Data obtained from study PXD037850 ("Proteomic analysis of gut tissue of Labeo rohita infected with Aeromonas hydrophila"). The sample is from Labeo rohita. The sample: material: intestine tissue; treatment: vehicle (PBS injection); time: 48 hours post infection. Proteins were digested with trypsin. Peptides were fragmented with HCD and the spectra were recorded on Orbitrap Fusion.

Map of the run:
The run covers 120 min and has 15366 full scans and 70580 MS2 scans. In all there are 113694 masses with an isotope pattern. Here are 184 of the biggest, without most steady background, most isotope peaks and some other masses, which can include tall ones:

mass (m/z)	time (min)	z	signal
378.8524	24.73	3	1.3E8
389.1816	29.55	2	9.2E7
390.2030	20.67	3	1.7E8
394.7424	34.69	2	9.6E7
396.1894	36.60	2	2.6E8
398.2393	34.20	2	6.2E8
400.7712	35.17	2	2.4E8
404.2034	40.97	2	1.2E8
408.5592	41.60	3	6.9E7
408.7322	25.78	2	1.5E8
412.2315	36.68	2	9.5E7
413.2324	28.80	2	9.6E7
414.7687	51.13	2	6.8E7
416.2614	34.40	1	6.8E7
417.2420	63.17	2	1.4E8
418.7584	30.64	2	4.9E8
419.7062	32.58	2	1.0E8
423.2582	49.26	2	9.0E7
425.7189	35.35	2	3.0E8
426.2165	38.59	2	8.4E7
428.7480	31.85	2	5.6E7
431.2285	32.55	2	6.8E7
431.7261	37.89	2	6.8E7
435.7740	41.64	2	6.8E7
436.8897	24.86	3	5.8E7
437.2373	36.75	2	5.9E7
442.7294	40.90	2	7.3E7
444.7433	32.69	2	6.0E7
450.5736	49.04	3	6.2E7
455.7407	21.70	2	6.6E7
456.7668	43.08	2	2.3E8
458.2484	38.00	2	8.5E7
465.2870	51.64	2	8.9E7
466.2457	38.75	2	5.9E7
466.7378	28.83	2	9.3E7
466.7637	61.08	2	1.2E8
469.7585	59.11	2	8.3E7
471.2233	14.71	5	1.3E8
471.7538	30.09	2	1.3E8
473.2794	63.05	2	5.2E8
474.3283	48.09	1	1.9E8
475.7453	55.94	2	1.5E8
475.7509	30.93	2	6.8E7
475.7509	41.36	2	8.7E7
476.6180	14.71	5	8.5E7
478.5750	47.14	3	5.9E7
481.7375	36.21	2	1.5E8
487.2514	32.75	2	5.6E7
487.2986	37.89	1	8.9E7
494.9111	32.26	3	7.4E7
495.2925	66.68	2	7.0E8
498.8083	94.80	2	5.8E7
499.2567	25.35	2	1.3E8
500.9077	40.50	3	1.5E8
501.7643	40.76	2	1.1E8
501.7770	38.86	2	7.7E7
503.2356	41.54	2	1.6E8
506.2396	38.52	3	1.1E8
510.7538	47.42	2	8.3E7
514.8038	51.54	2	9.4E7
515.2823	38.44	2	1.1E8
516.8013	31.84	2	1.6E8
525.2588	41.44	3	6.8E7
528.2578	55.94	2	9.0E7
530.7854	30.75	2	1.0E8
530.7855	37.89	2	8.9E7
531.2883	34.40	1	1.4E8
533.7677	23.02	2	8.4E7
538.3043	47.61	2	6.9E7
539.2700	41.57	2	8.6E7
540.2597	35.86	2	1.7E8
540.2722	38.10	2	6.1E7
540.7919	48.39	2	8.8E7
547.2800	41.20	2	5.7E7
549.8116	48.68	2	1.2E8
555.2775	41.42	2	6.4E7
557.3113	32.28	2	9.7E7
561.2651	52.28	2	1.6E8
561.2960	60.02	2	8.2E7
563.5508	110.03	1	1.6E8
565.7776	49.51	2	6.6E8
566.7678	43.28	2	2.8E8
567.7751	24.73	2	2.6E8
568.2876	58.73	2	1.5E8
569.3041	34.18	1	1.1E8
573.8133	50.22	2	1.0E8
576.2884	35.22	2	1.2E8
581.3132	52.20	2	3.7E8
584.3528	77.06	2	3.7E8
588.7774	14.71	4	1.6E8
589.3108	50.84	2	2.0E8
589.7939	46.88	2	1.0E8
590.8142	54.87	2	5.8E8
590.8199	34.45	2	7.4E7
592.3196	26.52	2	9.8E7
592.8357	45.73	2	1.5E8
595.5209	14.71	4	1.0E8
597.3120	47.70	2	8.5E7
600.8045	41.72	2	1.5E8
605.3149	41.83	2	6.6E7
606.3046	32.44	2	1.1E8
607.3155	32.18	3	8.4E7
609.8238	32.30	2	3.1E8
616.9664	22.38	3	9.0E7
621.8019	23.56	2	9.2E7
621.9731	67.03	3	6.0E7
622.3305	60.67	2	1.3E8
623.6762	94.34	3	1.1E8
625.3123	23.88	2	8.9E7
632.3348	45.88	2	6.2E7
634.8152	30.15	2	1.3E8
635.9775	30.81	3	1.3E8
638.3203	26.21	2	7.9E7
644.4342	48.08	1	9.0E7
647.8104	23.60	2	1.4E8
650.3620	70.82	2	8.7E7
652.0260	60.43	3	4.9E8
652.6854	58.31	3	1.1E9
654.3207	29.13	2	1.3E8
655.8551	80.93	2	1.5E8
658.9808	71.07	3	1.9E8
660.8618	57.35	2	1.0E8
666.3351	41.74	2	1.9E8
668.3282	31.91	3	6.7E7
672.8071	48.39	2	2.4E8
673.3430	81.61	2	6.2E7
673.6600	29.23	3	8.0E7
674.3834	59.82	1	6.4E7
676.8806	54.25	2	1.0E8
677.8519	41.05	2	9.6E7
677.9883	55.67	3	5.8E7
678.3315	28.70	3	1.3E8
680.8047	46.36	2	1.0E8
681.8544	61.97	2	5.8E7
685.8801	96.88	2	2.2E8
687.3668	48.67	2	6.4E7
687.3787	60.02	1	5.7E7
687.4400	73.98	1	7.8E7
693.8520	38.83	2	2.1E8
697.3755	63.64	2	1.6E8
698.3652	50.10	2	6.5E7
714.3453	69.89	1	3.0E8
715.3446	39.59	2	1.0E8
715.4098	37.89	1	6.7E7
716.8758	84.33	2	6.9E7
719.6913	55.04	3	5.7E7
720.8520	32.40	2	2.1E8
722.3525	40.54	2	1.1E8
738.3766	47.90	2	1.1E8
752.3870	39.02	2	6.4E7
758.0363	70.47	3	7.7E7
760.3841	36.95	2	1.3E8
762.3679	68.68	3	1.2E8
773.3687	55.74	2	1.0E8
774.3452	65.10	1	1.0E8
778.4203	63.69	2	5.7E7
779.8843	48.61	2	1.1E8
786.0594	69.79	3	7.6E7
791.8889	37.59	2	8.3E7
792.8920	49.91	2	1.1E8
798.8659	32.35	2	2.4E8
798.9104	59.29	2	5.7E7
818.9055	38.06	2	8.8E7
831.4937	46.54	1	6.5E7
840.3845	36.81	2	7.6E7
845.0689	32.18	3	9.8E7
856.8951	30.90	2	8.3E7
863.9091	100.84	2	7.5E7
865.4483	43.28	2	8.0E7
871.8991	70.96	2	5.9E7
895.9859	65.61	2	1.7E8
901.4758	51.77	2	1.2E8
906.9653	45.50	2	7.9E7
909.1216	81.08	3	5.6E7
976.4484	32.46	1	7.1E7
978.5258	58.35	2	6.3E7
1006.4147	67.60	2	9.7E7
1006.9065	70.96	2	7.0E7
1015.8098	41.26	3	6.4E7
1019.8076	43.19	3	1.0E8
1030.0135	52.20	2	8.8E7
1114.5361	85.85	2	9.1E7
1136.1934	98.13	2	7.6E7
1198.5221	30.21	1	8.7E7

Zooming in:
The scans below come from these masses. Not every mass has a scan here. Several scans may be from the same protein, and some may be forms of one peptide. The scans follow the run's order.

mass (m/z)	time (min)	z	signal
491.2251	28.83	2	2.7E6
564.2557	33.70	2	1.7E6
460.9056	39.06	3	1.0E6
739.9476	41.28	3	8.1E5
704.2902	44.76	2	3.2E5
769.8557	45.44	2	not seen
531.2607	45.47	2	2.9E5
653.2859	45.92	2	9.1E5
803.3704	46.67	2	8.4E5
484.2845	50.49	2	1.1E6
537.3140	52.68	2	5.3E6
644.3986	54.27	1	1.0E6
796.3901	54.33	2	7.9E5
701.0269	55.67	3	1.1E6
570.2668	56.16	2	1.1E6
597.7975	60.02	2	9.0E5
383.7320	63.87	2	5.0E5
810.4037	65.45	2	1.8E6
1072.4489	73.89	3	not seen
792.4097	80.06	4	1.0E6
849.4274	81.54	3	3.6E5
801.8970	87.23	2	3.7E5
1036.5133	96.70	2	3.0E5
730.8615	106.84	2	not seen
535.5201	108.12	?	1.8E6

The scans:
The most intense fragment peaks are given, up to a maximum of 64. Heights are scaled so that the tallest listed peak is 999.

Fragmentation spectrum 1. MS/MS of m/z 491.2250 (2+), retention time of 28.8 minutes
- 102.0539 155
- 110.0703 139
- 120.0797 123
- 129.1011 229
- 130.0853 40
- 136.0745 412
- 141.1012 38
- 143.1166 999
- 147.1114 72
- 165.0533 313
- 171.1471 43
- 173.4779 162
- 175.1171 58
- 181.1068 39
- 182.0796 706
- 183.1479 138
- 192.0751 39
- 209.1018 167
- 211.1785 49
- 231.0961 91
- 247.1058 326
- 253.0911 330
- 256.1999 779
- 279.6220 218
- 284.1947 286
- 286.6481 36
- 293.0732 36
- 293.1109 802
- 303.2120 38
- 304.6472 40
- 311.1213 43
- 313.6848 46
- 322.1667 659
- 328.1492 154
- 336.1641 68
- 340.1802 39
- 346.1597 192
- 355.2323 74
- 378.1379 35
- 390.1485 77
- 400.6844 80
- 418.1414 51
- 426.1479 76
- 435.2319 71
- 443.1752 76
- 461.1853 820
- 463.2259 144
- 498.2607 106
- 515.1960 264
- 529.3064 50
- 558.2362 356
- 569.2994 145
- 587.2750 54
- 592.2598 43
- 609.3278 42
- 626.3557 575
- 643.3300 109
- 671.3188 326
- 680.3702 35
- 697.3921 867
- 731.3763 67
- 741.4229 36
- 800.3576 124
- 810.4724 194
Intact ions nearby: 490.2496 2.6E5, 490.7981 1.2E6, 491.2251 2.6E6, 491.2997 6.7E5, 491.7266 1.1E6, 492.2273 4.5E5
Matched peaks:
y_1	182.0796
y_2	311.1213
b_2	209.1018
b_3	346.1597
b_4	461.1853
b_4 2+	231.0961
b_5	558.2362
b_5 2+	279.6220
b_6	671.3188
b_6 2+	336.1641
b_7	800.3576
b_7 2+	400.6844
y_2-H2O	293.1109
b_3-H2O	328.1492
b_4-H2O	443.1752
a_2	181.1068
a_6	643.3300
internal HHD	390.1485
internal HDPI	463.2259
imm(E)	102.0539
imm(H)	110.0703
imm(Y)	136.0745
Matches:
- AHHDPIEY | 99%

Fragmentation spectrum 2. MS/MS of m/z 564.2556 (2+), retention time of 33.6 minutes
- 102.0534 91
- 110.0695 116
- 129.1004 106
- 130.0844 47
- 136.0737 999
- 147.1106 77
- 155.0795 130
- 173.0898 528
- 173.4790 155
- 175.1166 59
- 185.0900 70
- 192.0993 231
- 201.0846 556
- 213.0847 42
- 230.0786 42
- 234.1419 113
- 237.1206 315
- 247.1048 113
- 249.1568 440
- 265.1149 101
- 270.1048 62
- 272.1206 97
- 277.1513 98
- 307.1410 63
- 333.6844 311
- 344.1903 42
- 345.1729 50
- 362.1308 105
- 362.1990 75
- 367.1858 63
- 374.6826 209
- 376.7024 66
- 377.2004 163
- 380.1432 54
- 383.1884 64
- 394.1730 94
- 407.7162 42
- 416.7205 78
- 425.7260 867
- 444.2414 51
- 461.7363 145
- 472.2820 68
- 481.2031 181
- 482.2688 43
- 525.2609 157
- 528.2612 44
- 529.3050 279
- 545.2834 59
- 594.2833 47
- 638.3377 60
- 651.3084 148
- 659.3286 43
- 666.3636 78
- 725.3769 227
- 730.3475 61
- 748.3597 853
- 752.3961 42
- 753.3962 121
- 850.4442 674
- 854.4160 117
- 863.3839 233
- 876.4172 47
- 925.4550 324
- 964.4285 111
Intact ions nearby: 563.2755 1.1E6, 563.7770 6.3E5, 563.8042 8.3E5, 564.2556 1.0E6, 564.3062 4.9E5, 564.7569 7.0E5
Matched peaks:
y_1	147.1106
y_2	307.1410
y_3	394.1730
y_4	481.2031
y_5	594.2833
y_6	651.3084
y_7	748.3597
y_7 2+	374.6826
y_8	863.3839
y_9	964.4285
b_2	265.1149
b_3	380.1432
y_1-H2O	129.1004
y_1-NH3	130.0844
y_7-H2O	730.3475
b_2-H2O	247.1048
b_3-H2O	362.1308
a_2	237.1206
internal DPG	270.1048
internal GLSS	345.1729
internal DPGL	383.1884
imm(Y)	136.0737
Matches:
- YTDPGLSSC(cam)K | 99%
Probably mixed in: AEAESLYQSK (2+, m/z 563.28): b_2 201.0846, y_2 234.1419, b_3 272.1206, y_3 362.1990, y_4 525.2609, y_6 725.3769, y_7 854.4160, y_8 925.4550

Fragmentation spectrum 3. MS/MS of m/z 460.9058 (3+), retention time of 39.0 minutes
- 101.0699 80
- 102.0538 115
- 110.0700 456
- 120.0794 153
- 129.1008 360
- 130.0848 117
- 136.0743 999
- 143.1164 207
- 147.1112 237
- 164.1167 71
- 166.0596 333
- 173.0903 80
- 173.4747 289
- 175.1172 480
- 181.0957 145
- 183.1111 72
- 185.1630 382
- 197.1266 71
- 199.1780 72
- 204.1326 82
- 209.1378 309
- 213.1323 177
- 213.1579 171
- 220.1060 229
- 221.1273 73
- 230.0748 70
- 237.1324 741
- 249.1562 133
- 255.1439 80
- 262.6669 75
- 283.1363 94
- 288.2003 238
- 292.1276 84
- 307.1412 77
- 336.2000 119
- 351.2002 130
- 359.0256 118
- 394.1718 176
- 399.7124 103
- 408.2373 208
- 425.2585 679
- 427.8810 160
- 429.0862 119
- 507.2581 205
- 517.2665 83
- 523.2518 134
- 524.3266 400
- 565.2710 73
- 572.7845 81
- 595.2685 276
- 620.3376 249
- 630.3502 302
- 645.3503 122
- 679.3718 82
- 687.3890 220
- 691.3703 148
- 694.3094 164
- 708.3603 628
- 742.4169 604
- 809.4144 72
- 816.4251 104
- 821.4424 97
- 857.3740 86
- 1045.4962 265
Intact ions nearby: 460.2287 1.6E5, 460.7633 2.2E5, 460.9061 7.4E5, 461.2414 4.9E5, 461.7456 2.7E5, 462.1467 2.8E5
Matched peaks:
y_1	175.1172
y_2	288.2003
y_3	425.2585
y_3 2+	213.1323
y_4	524.3266
y_4 2+	262.6669
y_5	687.3890
y_6	816.4251
y_9	1045.4962
y_9 2+	523.2518
y_10 2+	572.7845
y_11 3+	427.8810
b_2	237.1324
b_3	336.2000
b_6	565.2710
b_6 2+	283.1363
b_7	694.3094
b_8	857.3740
y_6-H2O 2+	399.7124
a_2	209.1378
internal GGD	230.0748
imm(E)	102.0538
imm(H)	110.0700
imm(Y)	136.0743
Matches:
- VHVGGDEYVHLR | 99%

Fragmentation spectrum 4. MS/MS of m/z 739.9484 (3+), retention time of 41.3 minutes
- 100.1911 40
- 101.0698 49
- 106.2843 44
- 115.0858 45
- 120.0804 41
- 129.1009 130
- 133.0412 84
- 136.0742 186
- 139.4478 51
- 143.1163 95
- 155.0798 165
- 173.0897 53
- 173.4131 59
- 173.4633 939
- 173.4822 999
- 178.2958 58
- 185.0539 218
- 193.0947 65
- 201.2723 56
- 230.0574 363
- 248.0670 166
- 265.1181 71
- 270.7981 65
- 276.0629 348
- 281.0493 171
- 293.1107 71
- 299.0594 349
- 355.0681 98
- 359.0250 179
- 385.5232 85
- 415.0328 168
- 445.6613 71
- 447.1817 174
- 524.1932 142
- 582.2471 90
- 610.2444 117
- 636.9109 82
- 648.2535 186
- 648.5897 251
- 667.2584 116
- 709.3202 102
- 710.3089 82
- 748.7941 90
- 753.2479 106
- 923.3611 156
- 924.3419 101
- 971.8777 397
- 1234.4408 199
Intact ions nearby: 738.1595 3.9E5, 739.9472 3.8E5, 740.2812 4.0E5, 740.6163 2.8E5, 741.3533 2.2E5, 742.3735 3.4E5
Matched peaks:
y_4	524.1932
y_6	753.2479
y_7 2+	445.6613
y_10	1234.4408
y_11 2+	667.2584
y_12 2+	748.7941
y_15 2+	923.3611
y_16 2+	971.8777
y_16 3+	648.2535
b_2	276.0629
y_1-H2O	129.1009
a_1	133.0412
a_2	248.0670
internal PGYE	447.1817
internal PGYEY	610.2444
imm(Y)	136.0742
y_16 3+ iso1	648.5897
Matches:
- C(cam)DPGYEYVETNHNDC(cam)C(cam)GK | 90%

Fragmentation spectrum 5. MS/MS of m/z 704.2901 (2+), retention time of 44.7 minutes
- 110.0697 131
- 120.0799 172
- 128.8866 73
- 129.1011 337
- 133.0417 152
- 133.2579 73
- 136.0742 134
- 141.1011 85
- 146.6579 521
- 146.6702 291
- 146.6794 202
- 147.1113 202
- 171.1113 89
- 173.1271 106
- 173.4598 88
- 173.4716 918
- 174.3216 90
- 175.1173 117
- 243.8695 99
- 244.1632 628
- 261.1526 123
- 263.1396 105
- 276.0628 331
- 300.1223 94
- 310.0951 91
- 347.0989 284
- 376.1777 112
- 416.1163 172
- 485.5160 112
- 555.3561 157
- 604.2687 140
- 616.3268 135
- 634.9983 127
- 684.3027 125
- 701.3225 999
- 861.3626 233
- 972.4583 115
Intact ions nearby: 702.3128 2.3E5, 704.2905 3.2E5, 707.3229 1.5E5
Matched peaks:
y_1	147.1113
y_2	261.1526
y_3	376.1777
y_5	604.2687
y_6	701.3225
y_7	861.3626
b_2	276.0628
b_3	347.0989
y_1-H2O	129.1011
y_6-NH3	684.3027
b_4-H2O	416.1163
a_1	133.0417
Matches:
- C(cam)DASLC(cam)PPMDNK | 99%

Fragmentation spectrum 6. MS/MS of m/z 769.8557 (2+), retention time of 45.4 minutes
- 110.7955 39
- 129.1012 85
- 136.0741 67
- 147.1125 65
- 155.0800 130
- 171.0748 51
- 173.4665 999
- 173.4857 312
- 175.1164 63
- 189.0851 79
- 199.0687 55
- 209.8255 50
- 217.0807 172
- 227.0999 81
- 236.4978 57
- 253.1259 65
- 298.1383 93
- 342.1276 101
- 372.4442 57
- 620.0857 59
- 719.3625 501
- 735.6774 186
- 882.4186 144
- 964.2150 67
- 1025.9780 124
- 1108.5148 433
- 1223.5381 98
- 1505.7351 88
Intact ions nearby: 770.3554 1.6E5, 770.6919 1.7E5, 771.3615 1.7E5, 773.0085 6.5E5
Matched peaks:
y_1	175.1164
y_7	719.3625
y_8	882.4186
y_10	1108.5148
y_11	1223.5381
b_2	217.0807
b_2-H2O	199.0687
b_3-H2O	298.1383
a_2	189.0851
internal DPE	342.1276
imm(Y)	136.0741
Matches:
- DTVDPEYPTTTGSR | 90%

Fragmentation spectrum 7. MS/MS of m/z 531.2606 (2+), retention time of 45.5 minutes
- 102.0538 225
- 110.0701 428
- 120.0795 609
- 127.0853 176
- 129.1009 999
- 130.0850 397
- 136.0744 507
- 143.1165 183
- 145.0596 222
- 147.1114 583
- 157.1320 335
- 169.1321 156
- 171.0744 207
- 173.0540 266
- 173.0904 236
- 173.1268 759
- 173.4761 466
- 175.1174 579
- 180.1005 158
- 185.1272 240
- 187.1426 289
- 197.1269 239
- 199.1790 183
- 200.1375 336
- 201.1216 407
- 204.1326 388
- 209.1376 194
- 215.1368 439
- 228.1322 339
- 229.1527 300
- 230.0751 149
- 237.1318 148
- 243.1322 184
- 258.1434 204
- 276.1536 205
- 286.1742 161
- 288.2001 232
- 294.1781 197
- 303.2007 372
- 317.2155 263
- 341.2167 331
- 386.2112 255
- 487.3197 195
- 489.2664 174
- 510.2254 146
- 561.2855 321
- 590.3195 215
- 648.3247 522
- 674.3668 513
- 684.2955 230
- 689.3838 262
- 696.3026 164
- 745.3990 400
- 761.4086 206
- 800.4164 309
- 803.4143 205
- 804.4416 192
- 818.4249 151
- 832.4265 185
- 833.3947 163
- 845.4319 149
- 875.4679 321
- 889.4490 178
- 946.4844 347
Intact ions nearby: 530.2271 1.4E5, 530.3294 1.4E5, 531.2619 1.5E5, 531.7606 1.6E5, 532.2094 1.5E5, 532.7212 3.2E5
Matched peaks:
y_1	147.1114
y_2	276.1536
y_5	561.2855
y_6	674.3668
y_7	745.3990
y_8	832.4265
y_9	889.4490
y_10	946.4844
b_2	173.0540
b_3	230.0751
y_1-H2O	129.1009
y_1-NH3	130.0850
y_2-H2O	258.1434
a_2	145.0596
imm(E)	102.0538
Matches:
- N(deam)GGSAIDAVEK | 95%

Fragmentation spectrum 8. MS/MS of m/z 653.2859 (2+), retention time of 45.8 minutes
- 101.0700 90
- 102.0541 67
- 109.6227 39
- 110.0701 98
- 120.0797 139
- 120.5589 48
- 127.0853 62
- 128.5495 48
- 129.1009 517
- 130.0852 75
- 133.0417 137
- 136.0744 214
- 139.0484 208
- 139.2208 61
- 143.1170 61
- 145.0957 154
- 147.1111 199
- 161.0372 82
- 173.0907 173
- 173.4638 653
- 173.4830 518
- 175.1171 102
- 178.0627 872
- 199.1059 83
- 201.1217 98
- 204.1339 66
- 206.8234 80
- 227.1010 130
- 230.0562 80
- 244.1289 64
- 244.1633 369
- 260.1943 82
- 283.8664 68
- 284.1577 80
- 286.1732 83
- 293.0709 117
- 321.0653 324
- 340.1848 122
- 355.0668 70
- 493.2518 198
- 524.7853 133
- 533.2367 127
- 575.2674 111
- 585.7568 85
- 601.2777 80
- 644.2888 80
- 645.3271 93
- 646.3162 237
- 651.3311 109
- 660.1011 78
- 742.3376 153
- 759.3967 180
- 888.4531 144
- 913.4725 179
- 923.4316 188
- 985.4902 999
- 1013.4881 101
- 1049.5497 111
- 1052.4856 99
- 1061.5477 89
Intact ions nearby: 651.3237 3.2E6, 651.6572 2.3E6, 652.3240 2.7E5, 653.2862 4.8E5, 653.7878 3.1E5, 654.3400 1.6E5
Matched peaks:
y_1	147.1111
y_2	244.1633
y_4	533.2367
y_5	646.3162
y_6	759.3967
y_8	985.4902
y_8 2+	493.2518
b_2	321.0653
y_1-H2O	129.1009
y_1-NH3	130.0852
a_1	133.0417
a_2	293.0709
internal PEI	340.1848
internal PEIIC(cam)E	742.3376
imm(E)	102.0541
Matches:
- C(cam)C(cam)PEIIC(cam)EPK | 99%

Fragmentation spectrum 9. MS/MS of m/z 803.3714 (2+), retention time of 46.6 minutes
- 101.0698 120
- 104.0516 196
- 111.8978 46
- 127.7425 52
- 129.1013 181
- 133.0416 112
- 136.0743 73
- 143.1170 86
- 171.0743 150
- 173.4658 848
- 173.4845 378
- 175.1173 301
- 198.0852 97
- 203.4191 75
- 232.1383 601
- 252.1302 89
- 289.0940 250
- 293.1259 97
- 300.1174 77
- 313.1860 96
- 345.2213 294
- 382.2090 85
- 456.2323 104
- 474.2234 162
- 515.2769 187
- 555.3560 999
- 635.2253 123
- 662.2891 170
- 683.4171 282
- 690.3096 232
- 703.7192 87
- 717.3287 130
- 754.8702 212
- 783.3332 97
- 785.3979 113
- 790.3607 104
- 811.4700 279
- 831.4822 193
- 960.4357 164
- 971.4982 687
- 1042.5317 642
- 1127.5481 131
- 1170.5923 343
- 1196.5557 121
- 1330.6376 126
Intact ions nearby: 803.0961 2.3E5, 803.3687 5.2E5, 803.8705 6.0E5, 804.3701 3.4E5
Matched peaks:
y_1	175.1173
y_2	232.1383
y_3	345.2213
y_5	555.3560
y_6	683.4171
y_7	811.4700
y_8	971.4982
y_9	1042.5317
y_10	1170.5923
b_6	635.2253
internal C(cam)Q	289.0940
imm(Q)	101.0698
imm(M)	104.0516
imm(C(cam))	133.0416
Matches:
- GSMC(cam)QAC(cam)QQPILGR | 99%

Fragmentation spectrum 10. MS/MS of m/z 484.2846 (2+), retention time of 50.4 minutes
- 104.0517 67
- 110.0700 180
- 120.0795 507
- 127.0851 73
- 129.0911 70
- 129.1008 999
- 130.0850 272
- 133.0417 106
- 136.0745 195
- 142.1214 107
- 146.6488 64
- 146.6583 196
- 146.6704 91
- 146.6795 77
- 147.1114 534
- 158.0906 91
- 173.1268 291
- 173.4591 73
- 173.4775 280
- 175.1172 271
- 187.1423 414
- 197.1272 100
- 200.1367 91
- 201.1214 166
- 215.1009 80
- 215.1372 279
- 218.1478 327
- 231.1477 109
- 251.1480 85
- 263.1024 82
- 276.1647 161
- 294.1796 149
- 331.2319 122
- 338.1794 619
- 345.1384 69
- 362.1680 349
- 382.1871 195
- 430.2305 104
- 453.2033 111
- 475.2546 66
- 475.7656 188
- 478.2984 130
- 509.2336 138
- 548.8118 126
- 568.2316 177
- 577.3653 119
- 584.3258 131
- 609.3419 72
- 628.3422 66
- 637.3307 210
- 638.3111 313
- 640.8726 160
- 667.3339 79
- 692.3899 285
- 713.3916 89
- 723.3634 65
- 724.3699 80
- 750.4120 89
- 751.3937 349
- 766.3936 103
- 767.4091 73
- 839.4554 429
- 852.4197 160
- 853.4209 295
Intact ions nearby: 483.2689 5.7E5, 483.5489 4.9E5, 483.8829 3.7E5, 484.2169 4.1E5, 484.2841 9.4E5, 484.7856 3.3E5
Matched peaks:
y_1	147.1114
y_2	218.1478
y_3	331.2319
y_4	478.2984
y_5	577.3653
y_6	692.3899
y_7	839.4554
b_2	276.1647
b_5	637.3307
b_6	750.4120
y_1-H2O	129.1008
y_1-NH3	130.0850
y_2-H2O	200.1367
y_2-NH3	201.1214
p-NH3 2+	475.7656
internal FDV	362.1680
internal FDVF	509.2336
imm(F)	120.0795
Matches:
- KFDVFIAK | 99%

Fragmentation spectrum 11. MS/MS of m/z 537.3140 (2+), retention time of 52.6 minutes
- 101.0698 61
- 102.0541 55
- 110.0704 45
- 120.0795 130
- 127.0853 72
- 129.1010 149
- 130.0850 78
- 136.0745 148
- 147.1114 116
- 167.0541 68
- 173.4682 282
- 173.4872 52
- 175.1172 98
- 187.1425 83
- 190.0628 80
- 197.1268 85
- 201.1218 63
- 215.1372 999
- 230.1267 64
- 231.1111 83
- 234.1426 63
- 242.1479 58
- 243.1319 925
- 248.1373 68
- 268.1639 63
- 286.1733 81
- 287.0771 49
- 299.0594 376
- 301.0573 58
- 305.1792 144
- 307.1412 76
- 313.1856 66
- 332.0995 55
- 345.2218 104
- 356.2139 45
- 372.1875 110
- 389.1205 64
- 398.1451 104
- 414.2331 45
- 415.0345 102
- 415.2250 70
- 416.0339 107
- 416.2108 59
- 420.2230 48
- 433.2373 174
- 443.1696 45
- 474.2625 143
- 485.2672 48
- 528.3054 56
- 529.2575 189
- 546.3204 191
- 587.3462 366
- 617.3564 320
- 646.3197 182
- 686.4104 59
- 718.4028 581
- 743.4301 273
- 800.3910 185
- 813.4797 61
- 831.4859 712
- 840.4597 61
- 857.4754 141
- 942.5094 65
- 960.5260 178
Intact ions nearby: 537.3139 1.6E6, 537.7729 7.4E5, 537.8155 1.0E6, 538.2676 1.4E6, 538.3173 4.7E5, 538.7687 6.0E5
Matched peaks:
y_1	147.1114
y_2	234.1426
y_3	305.1792
y_4	433.2373
y_5	546.3204
y_6	617.3564
y_7	718.4028
y_8	831.4859
y_9	960.5260
b_2	243.1319
b_3	356.2139
y_1-H2O	129.1010
y_1-NH3	130.0850
y_4-H2O	415.2250
y_4-NH3	416.2108
y_8-H2O	813.4797
y_9-H2O	942.5094
a_2	215.1372
internal IQ	242.1479
internal LTA-H2O	268.1639
internal LTA	286.1733
internal AIQ	313.1856
internal TAIQ	414.2331
imm(Q)	101.0698
imm(E)	102.0541
Matches:
- LELTAIQASK | 99%

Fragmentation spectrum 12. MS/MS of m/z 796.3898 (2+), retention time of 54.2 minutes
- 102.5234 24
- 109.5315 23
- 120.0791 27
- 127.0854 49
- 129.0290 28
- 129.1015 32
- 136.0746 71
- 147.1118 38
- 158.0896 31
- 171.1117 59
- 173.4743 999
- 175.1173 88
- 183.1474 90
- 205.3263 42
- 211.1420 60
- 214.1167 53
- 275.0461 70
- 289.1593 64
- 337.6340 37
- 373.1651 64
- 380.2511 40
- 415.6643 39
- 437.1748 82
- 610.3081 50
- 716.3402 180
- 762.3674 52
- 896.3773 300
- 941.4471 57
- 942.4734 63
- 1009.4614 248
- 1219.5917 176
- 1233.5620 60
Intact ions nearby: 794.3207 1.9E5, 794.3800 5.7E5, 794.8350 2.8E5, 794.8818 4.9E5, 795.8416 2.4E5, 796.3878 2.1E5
Matched peaks:
y_1	175.1173
y_2	289.1593
y_9	896.3773
y_10	1009.4614
y_12	1219.5917
b_4	373.1651
y_1-NH3	158.0896
a_2	129.1015
imm(Y)	136.0746
Matches:
- VGDTPIIGSGGYADNR | 90%

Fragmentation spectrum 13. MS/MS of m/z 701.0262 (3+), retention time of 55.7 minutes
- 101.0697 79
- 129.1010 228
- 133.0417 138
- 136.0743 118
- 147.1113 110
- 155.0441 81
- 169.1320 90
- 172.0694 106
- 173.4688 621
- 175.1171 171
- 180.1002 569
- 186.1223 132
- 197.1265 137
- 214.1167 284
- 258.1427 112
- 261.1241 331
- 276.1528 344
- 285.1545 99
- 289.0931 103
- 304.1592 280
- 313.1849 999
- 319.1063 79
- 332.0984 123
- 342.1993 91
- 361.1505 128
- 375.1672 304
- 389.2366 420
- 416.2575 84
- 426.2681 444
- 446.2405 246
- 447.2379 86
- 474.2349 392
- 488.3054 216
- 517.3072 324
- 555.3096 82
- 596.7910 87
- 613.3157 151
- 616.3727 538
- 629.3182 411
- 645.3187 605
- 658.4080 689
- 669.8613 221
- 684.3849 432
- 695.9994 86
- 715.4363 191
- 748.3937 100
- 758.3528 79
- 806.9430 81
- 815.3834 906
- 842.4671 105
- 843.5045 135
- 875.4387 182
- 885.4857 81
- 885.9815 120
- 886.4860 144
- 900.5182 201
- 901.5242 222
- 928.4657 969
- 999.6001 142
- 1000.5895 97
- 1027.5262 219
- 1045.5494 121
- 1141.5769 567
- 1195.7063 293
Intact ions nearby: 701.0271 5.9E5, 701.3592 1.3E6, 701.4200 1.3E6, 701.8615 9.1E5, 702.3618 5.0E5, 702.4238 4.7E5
Matched peaks:
y_1	175.1171
y_4	416.2575
y_5	517.3072
y_6	616.3727
y_7	715.4363
y_8	843.5045
y_9	900.5182
y_10	999.6001
y_12	1195.7063
y_17 2+	885.4857
b_2	172.0694
b_3	332.0984
b_2-NH3	155.0441
imm(Q)	101.0697
imm(C(cam))	133.0417
y_17 2+ iso1	885.9815
y_17 2+ iso2	886.4860
y_9 iso1	901.5242
Matches:
- GNC(cam)SAC(cam)QKPVVGQVVTALGR | 99%
Probably mixed in: IM(ox)NVIGEPIDER (2+, m/z 701.36): b_2 261.1241, y_2 304.1592, b_3 375.1672, b_4 474.2349, y_5 629.3182, y_7 815.3834, y_8 928.4657, y_9 1027.5262, y_10 1141.5769

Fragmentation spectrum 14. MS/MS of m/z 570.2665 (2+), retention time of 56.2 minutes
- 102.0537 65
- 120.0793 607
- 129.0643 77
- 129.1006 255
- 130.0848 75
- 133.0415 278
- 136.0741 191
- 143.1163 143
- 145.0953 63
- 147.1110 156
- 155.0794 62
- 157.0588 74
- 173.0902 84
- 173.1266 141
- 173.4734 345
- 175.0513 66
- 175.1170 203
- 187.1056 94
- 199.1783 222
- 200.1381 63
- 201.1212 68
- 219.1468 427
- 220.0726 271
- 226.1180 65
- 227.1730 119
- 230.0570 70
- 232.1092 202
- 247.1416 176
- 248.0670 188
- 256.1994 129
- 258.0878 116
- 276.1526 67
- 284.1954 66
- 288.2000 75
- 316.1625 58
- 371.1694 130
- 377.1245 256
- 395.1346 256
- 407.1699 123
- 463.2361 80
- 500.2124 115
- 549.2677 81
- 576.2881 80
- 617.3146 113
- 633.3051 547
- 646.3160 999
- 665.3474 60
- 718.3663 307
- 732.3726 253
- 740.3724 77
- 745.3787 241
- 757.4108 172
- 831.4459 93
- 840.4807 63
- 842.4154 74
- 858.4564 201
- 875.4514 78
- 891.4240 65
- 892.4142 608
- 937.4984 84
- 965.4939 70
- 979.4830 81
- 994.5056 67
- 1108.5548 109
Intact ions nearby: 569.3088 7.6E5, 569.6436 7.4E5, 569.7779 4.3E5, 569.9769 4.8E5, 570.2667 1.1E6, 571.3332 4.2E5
Matched peaks:
y_1	147.1110
y_2	276.1526
y_4	549.2677
y_5	646.3160
y_6	745.3787
y_8	979.4830
b_2	248.0670
b_3	395.1346
y_1-H2O	129.1006
y_1-NH3	130.0848
b_2-H2O	230.0570
b_3-H2O	377.1245
a_1	133.0415
a_2	220.0726
internal PC(cam)I	371.1694
internal PC(cam)IE	500.2124
imm(E)	102.0537
imm(F)	120.0793
Matches:
- C(cam)SFVPC(cam)IEK | 99%

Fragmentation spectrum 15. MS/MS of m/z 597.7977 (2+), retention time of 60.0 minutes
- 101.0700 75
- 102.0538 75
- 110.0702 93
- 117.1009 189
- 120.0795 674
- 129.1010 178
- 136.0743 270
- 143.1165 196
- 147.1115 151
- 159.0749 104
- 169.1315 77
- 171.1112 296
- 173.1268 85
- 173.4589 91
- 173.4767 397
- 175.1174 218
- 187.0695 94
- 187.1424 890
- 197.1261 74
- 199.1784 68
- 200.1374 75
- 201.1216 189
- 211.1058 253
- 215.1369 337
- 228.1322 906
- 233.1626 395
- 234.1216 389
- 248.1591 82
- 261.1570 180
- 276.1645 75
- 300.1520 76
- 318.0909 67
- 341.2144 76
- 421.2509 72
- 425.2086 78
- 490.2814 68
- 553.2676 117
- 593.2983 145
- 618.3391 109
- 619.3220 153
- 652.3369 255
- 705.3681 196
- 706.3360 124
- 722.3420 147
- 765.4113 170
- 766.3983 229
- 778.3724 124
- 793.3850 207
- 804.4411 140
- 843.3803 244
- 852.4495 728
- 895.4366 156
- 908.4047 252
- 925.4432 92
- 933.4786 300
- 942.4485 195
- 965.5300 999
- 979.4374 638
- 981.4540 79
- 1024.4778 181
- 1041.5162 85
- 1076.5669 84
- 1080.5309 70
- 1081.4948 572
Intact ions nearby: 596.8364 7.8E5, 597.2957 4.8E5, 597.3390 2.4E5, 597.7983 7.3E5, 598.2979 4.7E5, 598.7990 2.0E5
Matched peaks:
y_1	147.1115
y_2	248.1591
y_4	490.2814
y_5	619.3220
y_6	766.3983
y_7	895.4366
y_8	1024.4778
y_9	1081.4948
b_2	171.1112
b_3	300.1520
y_1-H2O	129.1010
a_2	143.1165
imm(E)	102.0538
imm(F)	120.0795
Matches:
- IGEEFEEITK | 99%
Probably mixed in: VQISLVQYSR (2+, m/z 596.84): y_1 175.1174, b_2 228.1322, b_3 341.2144, y_3 425.2086, y_4 553.2676, y_5 652.3369, y_7 852.4495, y_8 965.5300

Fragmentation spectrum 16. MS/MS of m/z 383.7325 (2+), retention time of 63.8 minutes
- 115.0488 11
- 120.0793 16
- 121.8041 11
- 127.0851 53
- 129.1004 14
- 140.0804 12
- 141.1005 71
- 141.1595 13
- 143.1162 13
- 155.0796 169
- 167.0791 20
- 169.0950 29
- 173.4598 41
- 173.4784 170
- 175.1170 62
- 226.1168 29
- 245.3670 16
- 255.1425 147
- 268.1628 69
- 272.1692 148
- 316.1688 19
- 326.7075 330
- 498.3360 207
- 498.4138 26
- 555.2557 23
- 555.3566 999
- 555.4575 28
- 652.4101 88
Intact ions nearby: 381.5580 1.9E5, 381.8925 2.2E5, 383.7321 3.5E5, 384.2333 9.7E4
Matched peaks:
y_1	175.1170
y_2	272.1692
y_4	498.3360
y_5	555.3566
y_6	652.4101
y_6 2+	326.7075
y_2-NH3	255.1425
internal PG-CO	127.0851
internal PG	155.0796
internal PGI	268.1628
Matches:
- NPGIIPR | 50%
- NPGLIPR | 50%

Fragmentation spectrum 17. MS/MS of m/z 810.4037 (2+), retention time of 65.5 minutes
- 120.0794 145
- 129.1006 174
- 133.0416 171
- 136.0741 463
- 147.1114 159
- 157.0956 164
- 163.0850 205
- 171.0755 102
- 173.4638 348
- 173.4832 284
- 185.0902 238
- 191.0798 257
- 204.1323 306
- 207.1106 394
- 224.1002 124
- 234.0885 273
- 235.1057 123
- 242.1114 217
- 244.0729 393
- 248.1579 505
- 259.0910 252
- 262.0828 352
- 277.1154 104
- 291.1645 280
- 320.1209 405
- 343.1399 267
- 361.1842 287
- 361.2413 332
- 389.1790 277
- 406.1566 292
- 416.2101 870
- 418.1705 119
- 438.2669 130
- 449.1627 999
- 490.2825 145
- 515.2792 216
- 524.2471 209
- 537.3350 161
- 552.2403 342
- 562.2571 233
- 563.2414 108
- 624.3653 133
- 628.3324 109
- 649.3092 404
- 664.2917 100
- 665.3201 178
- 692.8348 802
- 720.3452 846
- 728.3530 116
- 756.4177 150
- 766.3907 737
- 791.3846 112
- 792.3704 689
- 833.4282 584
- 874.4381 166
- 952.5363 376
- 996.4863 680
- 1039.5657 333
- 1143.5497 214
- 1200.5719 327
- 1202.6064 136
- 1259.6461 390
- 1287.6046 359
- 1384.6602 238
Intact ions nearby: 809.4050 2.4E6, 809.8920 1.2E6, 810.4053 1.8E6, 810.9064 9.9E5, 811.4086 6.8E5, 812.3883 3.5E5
Matched peaks:
y_1	147.1114
y_2	204.1323
y_4	416.2101
y_5	515.2792
y_7	756.4177
y_9	952.5363
y_10	1039.5657
y_12	1259.6461
b_2	262.0828
b_4	418.1705
y_1-H2O	129.1006
b_2-H2O	244.0729
b_3-H2O	343.1399
a_1	133.0416
a_2	234.0885
internal PVLQ	438.2669
internal PVLQV	537.3350
imm(Y)	136.0741
Matches:
- C(cam)TVGYSPVLQVPDGK | 90%
Probably mixed in: YAPSGFYIASGDVSGK (2+, m/z 809.89): b_2 235.1057, y_3 291.1645, y_7 649.3092, y_8 720.3452, y_9 833.4282, y_10 996.4863, y_11 1143.5497, y_12 1200.5719, y_13 1287.6046, y_14 1384.6602

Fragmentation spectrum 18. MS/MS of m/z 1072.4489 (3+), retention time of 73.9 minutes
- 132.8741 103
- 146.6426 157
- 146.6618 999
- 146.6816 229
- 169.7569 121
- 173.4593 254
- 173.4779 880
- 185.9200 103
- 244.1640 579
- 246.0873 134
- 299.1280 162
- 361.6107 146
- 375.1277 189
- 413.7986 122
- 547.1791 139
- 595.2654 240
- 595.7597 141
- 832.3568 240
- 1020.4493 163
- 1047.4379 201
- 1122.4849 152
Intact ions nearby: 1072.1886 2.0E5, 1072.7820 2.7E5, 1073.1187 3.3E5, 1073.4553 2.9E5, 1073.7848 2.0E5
Matched peaks:
y_2	244.1640
y_8	1020.4493
y_17 2+	1047.4379
b_2	246.0873
b_3	375.1277
b_10	1122.4849
Matches:
- NMEYEPGTTVPVAQC(cam)QEC(cam)TC(cam)TWDVDPK | 60%

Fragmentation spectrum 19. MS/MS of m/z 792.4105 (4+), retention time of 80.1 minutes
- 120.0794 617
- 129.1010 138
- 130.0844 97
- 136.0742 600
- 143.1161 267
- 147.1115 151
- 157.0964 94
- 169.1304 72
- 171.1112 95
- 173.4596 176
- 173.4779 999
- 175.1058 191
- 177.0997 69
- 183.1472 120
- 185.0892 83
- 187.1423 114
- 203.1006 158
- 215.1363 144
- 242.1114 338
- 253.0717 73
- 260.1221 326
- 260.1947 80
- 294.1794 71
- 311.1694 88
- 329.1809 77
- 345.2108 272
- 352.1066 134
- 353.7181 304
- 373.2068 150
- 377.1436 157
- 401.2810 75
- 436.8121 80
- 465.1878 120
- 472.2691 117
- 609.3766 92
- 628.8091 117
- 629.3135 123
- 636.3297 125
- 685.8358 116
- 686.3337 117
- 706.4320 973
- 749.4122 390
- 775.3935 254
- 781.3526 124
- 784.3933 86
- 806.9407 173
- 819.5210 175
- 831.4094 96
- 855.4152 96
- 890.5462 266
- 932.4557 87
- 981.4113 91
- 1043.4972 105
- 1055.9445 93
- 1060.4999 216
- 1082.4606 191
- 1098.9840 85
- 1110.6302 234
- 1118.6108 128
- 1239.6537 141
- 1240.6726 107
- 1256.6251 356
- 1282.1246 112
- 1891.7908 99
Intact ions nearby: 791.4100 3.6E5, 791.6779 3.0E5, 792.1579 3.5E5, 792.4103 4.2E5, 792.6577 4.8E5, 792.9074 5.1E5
Matched peaks: nothing assigned
Matches: unknown

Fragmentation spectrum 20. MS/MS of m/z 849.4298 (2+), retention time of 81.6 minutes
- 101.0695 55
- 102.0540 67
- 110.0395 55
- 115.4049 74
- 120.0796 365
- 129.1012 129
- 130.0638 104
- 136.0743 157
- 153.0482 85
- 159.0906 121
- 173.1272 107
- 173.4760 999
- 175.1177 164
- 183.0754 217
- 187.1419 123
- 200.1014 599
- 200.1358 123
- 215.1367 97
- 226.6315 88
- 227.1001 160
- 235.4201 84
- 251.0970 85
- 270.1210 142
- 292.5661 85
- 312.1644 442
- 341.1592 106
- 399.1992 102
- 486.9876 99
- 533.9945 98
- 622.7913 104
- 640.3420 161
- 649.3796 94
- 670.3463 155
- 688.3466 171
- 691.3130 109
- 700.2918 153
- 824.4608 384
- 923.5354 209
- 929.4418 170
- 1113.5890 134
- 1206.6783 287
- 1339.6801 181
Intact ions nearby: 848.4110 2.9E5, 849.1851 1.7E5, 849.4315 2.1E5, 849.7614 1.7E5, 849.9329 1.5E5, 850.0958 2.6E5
Matched peaks: nothing assigned
Matches: no peptide assigned

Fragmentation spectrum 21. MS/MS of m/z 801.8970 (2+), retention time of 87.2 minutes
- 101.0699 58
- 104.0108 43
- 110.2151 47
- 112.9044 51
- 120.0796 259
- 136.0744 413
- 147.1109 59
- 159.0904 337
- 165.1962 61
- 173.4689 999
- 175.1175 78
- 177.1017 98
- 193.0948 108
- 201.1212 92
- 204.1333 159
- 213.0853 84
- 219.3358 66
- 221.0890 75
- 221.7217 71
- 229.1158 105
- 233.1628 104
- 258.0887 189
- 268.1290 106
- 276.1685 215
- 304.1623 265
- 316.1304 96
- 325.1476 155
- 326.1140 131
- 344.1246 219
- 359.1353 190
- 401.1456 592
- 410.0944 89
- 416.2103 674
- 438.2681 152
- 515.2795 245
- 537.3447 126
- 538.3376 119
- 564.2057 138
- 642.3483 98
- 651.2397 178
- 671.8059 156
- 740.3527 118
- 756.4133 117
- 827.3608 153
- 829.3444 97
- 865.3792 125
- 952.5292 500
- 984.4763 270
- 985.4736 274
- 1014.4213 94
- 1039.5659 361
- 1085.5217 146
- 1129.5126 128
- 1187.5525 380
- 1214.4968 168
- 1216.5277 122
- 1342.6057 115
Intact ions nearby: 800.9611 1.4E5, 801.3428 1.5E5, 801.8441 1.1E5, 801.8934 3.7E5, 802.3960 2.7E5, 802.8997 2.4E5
Compared with scan 17, the neutral mass is about 17.01 Da lighter. Recurring here: that scan's y_1, y_2, y_4, y_5, y_7, y_9 and y_10.
Matched peaks:
y_1	147.1109
y_2	204.1333
y_4	416.2103
y_5	515.2795
y_7	756.4133
y_9	952.5292
y_10	1039.5659
b_3	344.1246
b_4	401.1456
b_5	564.2057
b_6	651.2397
b_11	1187.5525
b_3-H2O	326.1140
b_8-H2O	829.3444
a_3	316.1304
internal PVLQ	438.2681
imm(Q)	101.0699
imm(Y)	136.0744
Matches:
- C(pyrocam)TVGYSPVLQVPDGK | 70%

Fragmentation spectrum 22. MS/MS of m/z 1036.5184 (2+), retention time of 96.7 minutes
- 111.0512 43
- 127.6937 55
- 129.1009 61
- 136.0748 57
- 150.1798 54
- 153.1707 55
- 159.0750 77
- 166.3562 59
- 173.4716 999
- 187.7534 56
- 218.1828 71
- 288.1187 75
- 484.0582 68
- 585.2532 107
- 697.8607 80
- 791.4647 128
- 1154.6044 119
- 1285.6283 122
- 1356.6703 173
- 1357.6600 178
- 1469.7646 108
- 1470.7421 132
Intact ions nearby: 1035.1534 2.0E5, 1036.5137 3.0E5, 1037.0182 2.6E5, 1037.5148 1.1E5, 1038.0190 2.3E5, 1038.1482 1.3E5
Matched peaks:
y_7	791.4647
y_10	1154.6044
y_11	1285.6283
y_12	1356.6703
y_13	1469.7646
b_2	159.0750
b_3	288.1187
y_1-H2O	129.1009
b_6-H2O	585.2532
imm(Y)	136.0748
Matches:
- TGEESVLAMDTFPYLALSK | 90%

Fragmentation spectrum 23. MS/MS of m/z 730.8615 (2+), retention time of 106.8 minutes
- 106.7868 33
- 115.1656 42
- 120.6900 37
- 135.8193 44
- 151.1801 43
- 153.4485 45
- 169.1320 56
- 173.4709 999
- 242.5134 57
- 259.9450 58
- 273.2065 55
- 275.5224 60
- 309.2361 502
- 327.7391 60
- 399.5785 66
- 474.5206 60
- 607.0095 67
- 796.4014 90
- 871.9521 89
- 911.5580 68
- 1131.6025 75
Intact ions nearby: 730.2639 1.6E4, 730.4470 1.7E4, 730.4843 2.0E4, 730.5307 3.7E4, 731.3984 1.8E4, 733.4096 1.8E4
Matched peaks: nothing assigned
Matches: not identified

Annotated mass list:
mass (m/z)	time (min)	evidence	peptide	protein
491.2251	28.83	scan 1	AHHDPIEY	Cystatin-B (A0A498NRV1)
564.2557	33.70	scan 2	YTDPGLSSC(cam)K	Mucin-2 (A0ABQ8LCS0)
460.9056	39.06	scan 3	VHVGGDEYVHLR	Cystatin-B (A0A498NRV1)
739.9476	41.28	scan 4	C(cam)DPGYEYVETNHNDC(cam)C(cam)GK	Mucin-2 (A0ABQ8LCS0)
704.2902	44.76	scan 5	C(cam)DASLC(cam)PPMDNK	Mucin-2 (A0ABQ8LCS0)
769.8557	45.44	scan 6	DTVDPEYPTTTGSR	Intestinal-type alkaline phosphatase (A0ABQ8LHI9)
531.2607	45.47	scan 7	N(deam)GGSAIDAVEK	Isoaspartyl peptidase/L-asparaginase (A0A498N7Y2)
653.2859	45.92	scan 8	C(cam)C(cam)PEIIC(cam)EPK	Mucin-2 (A0ABQ8LCS0)
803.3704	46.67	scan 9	GSMC(cam)QAC(cam)QQPILGR	Transforming growth factor beta-1-induced transcript 1 protein (A0ABQ8M6V9)
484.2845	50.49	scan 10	KFDVFIAK	Cystatin-B (A0A498NRV1)
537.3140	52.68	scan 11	LELTAIQASK	Cystatin-B (A0A498NRV1)
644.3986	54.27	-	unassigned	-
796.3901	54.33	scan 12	VGDTPIIGSGGYADNR	Isoaspartyl peptidase/L-asparaginase (A0A498N7Y2)
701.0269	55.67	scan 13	GNC(cam)SAC(cam)QKPVVGQVVTALGR	Transforming growth factor beta-1-induced transcript 1 protein (A0ABQ8M6V9)
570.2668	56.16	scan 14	C(cam)SFVPC(cam)IEK	Mucin-2 (A0ABQ8LCS0)
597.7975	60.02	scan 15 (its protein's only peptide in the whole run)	IGEEFEEITK	Retinoid-binding protein 7 (A0ABQ8MLU0) (rests on one peptide)
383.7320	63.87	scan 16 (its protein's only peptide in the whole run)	NPGIIPR (I or L uncertain)	Kinesin-like protein (A0ABQ8MPJ1) (rests on one peptide)
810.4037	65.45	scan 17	C(cam)TVGYSPVLQVPDGK	Mucin-2 (A0ABQ8LCS0)
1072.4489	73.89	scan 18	NMEYEPGTTVPVAQC(cam)QEC(cam)TC(cam)TWDVDPK (uncertain)	Mucin-2 (A0ABQ8LCS0), if the peptide is right
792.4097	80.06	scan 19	unassigned	-
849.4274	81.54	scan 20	unassigned	-
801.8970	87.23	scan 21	C(pyrocam)TVGYSPVLQVPDGK (uncertain)	Mucin-2 (A0ABQ8LCS0), if the peptide is right
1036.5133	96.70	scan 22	TGEESVLAMDTFPYLALSK	Intestinal-type alkaline phosphatase (A0ABQ8LHI9)
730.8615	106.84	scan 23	unassigned	-
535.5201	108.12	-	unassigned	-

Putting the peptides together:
- Scans 1, 3, 10 and 11: 4 peptides of Cystatin-B (ROHU_014770, A0A498NRV1). These scans cover residues 36-43, 59-70 and 82-99 of its 100 residues.
- Scans 2, 4, 5, 8, 14 and 17: 6 peptides of Mucin-2 (H4Q32_018639, A0ABQ8LCS0). These scans cover residues 2133-2169, 2210-2236 and 2353-2362 of its 2402 residues. Scans 18 and 21 may belong here too.
- Scans 6 and 22: 2 peptides of Intestinal-type alkaline phosphatase (H4Q32_000059, A0ABQ8LHI9). These scans cover residues 86-104 and 234-247 of its 522 residues.
- Scans 7 and 12: 2 peptides of Isoaspartyl peptidase/L-asparaginase (ROHU_019801, A0A498N7Y2). These scans cover residues 39-49 and 190-205 of its 301 residues.
- Scans 9 and 13: 2 peptides of Transforming growth factor beta-1-induced transcript 1 protein (H4Q32_016732, A0ABQ8M6V9). These scans cover residues 333-352 and 493-506 of its 552 residues.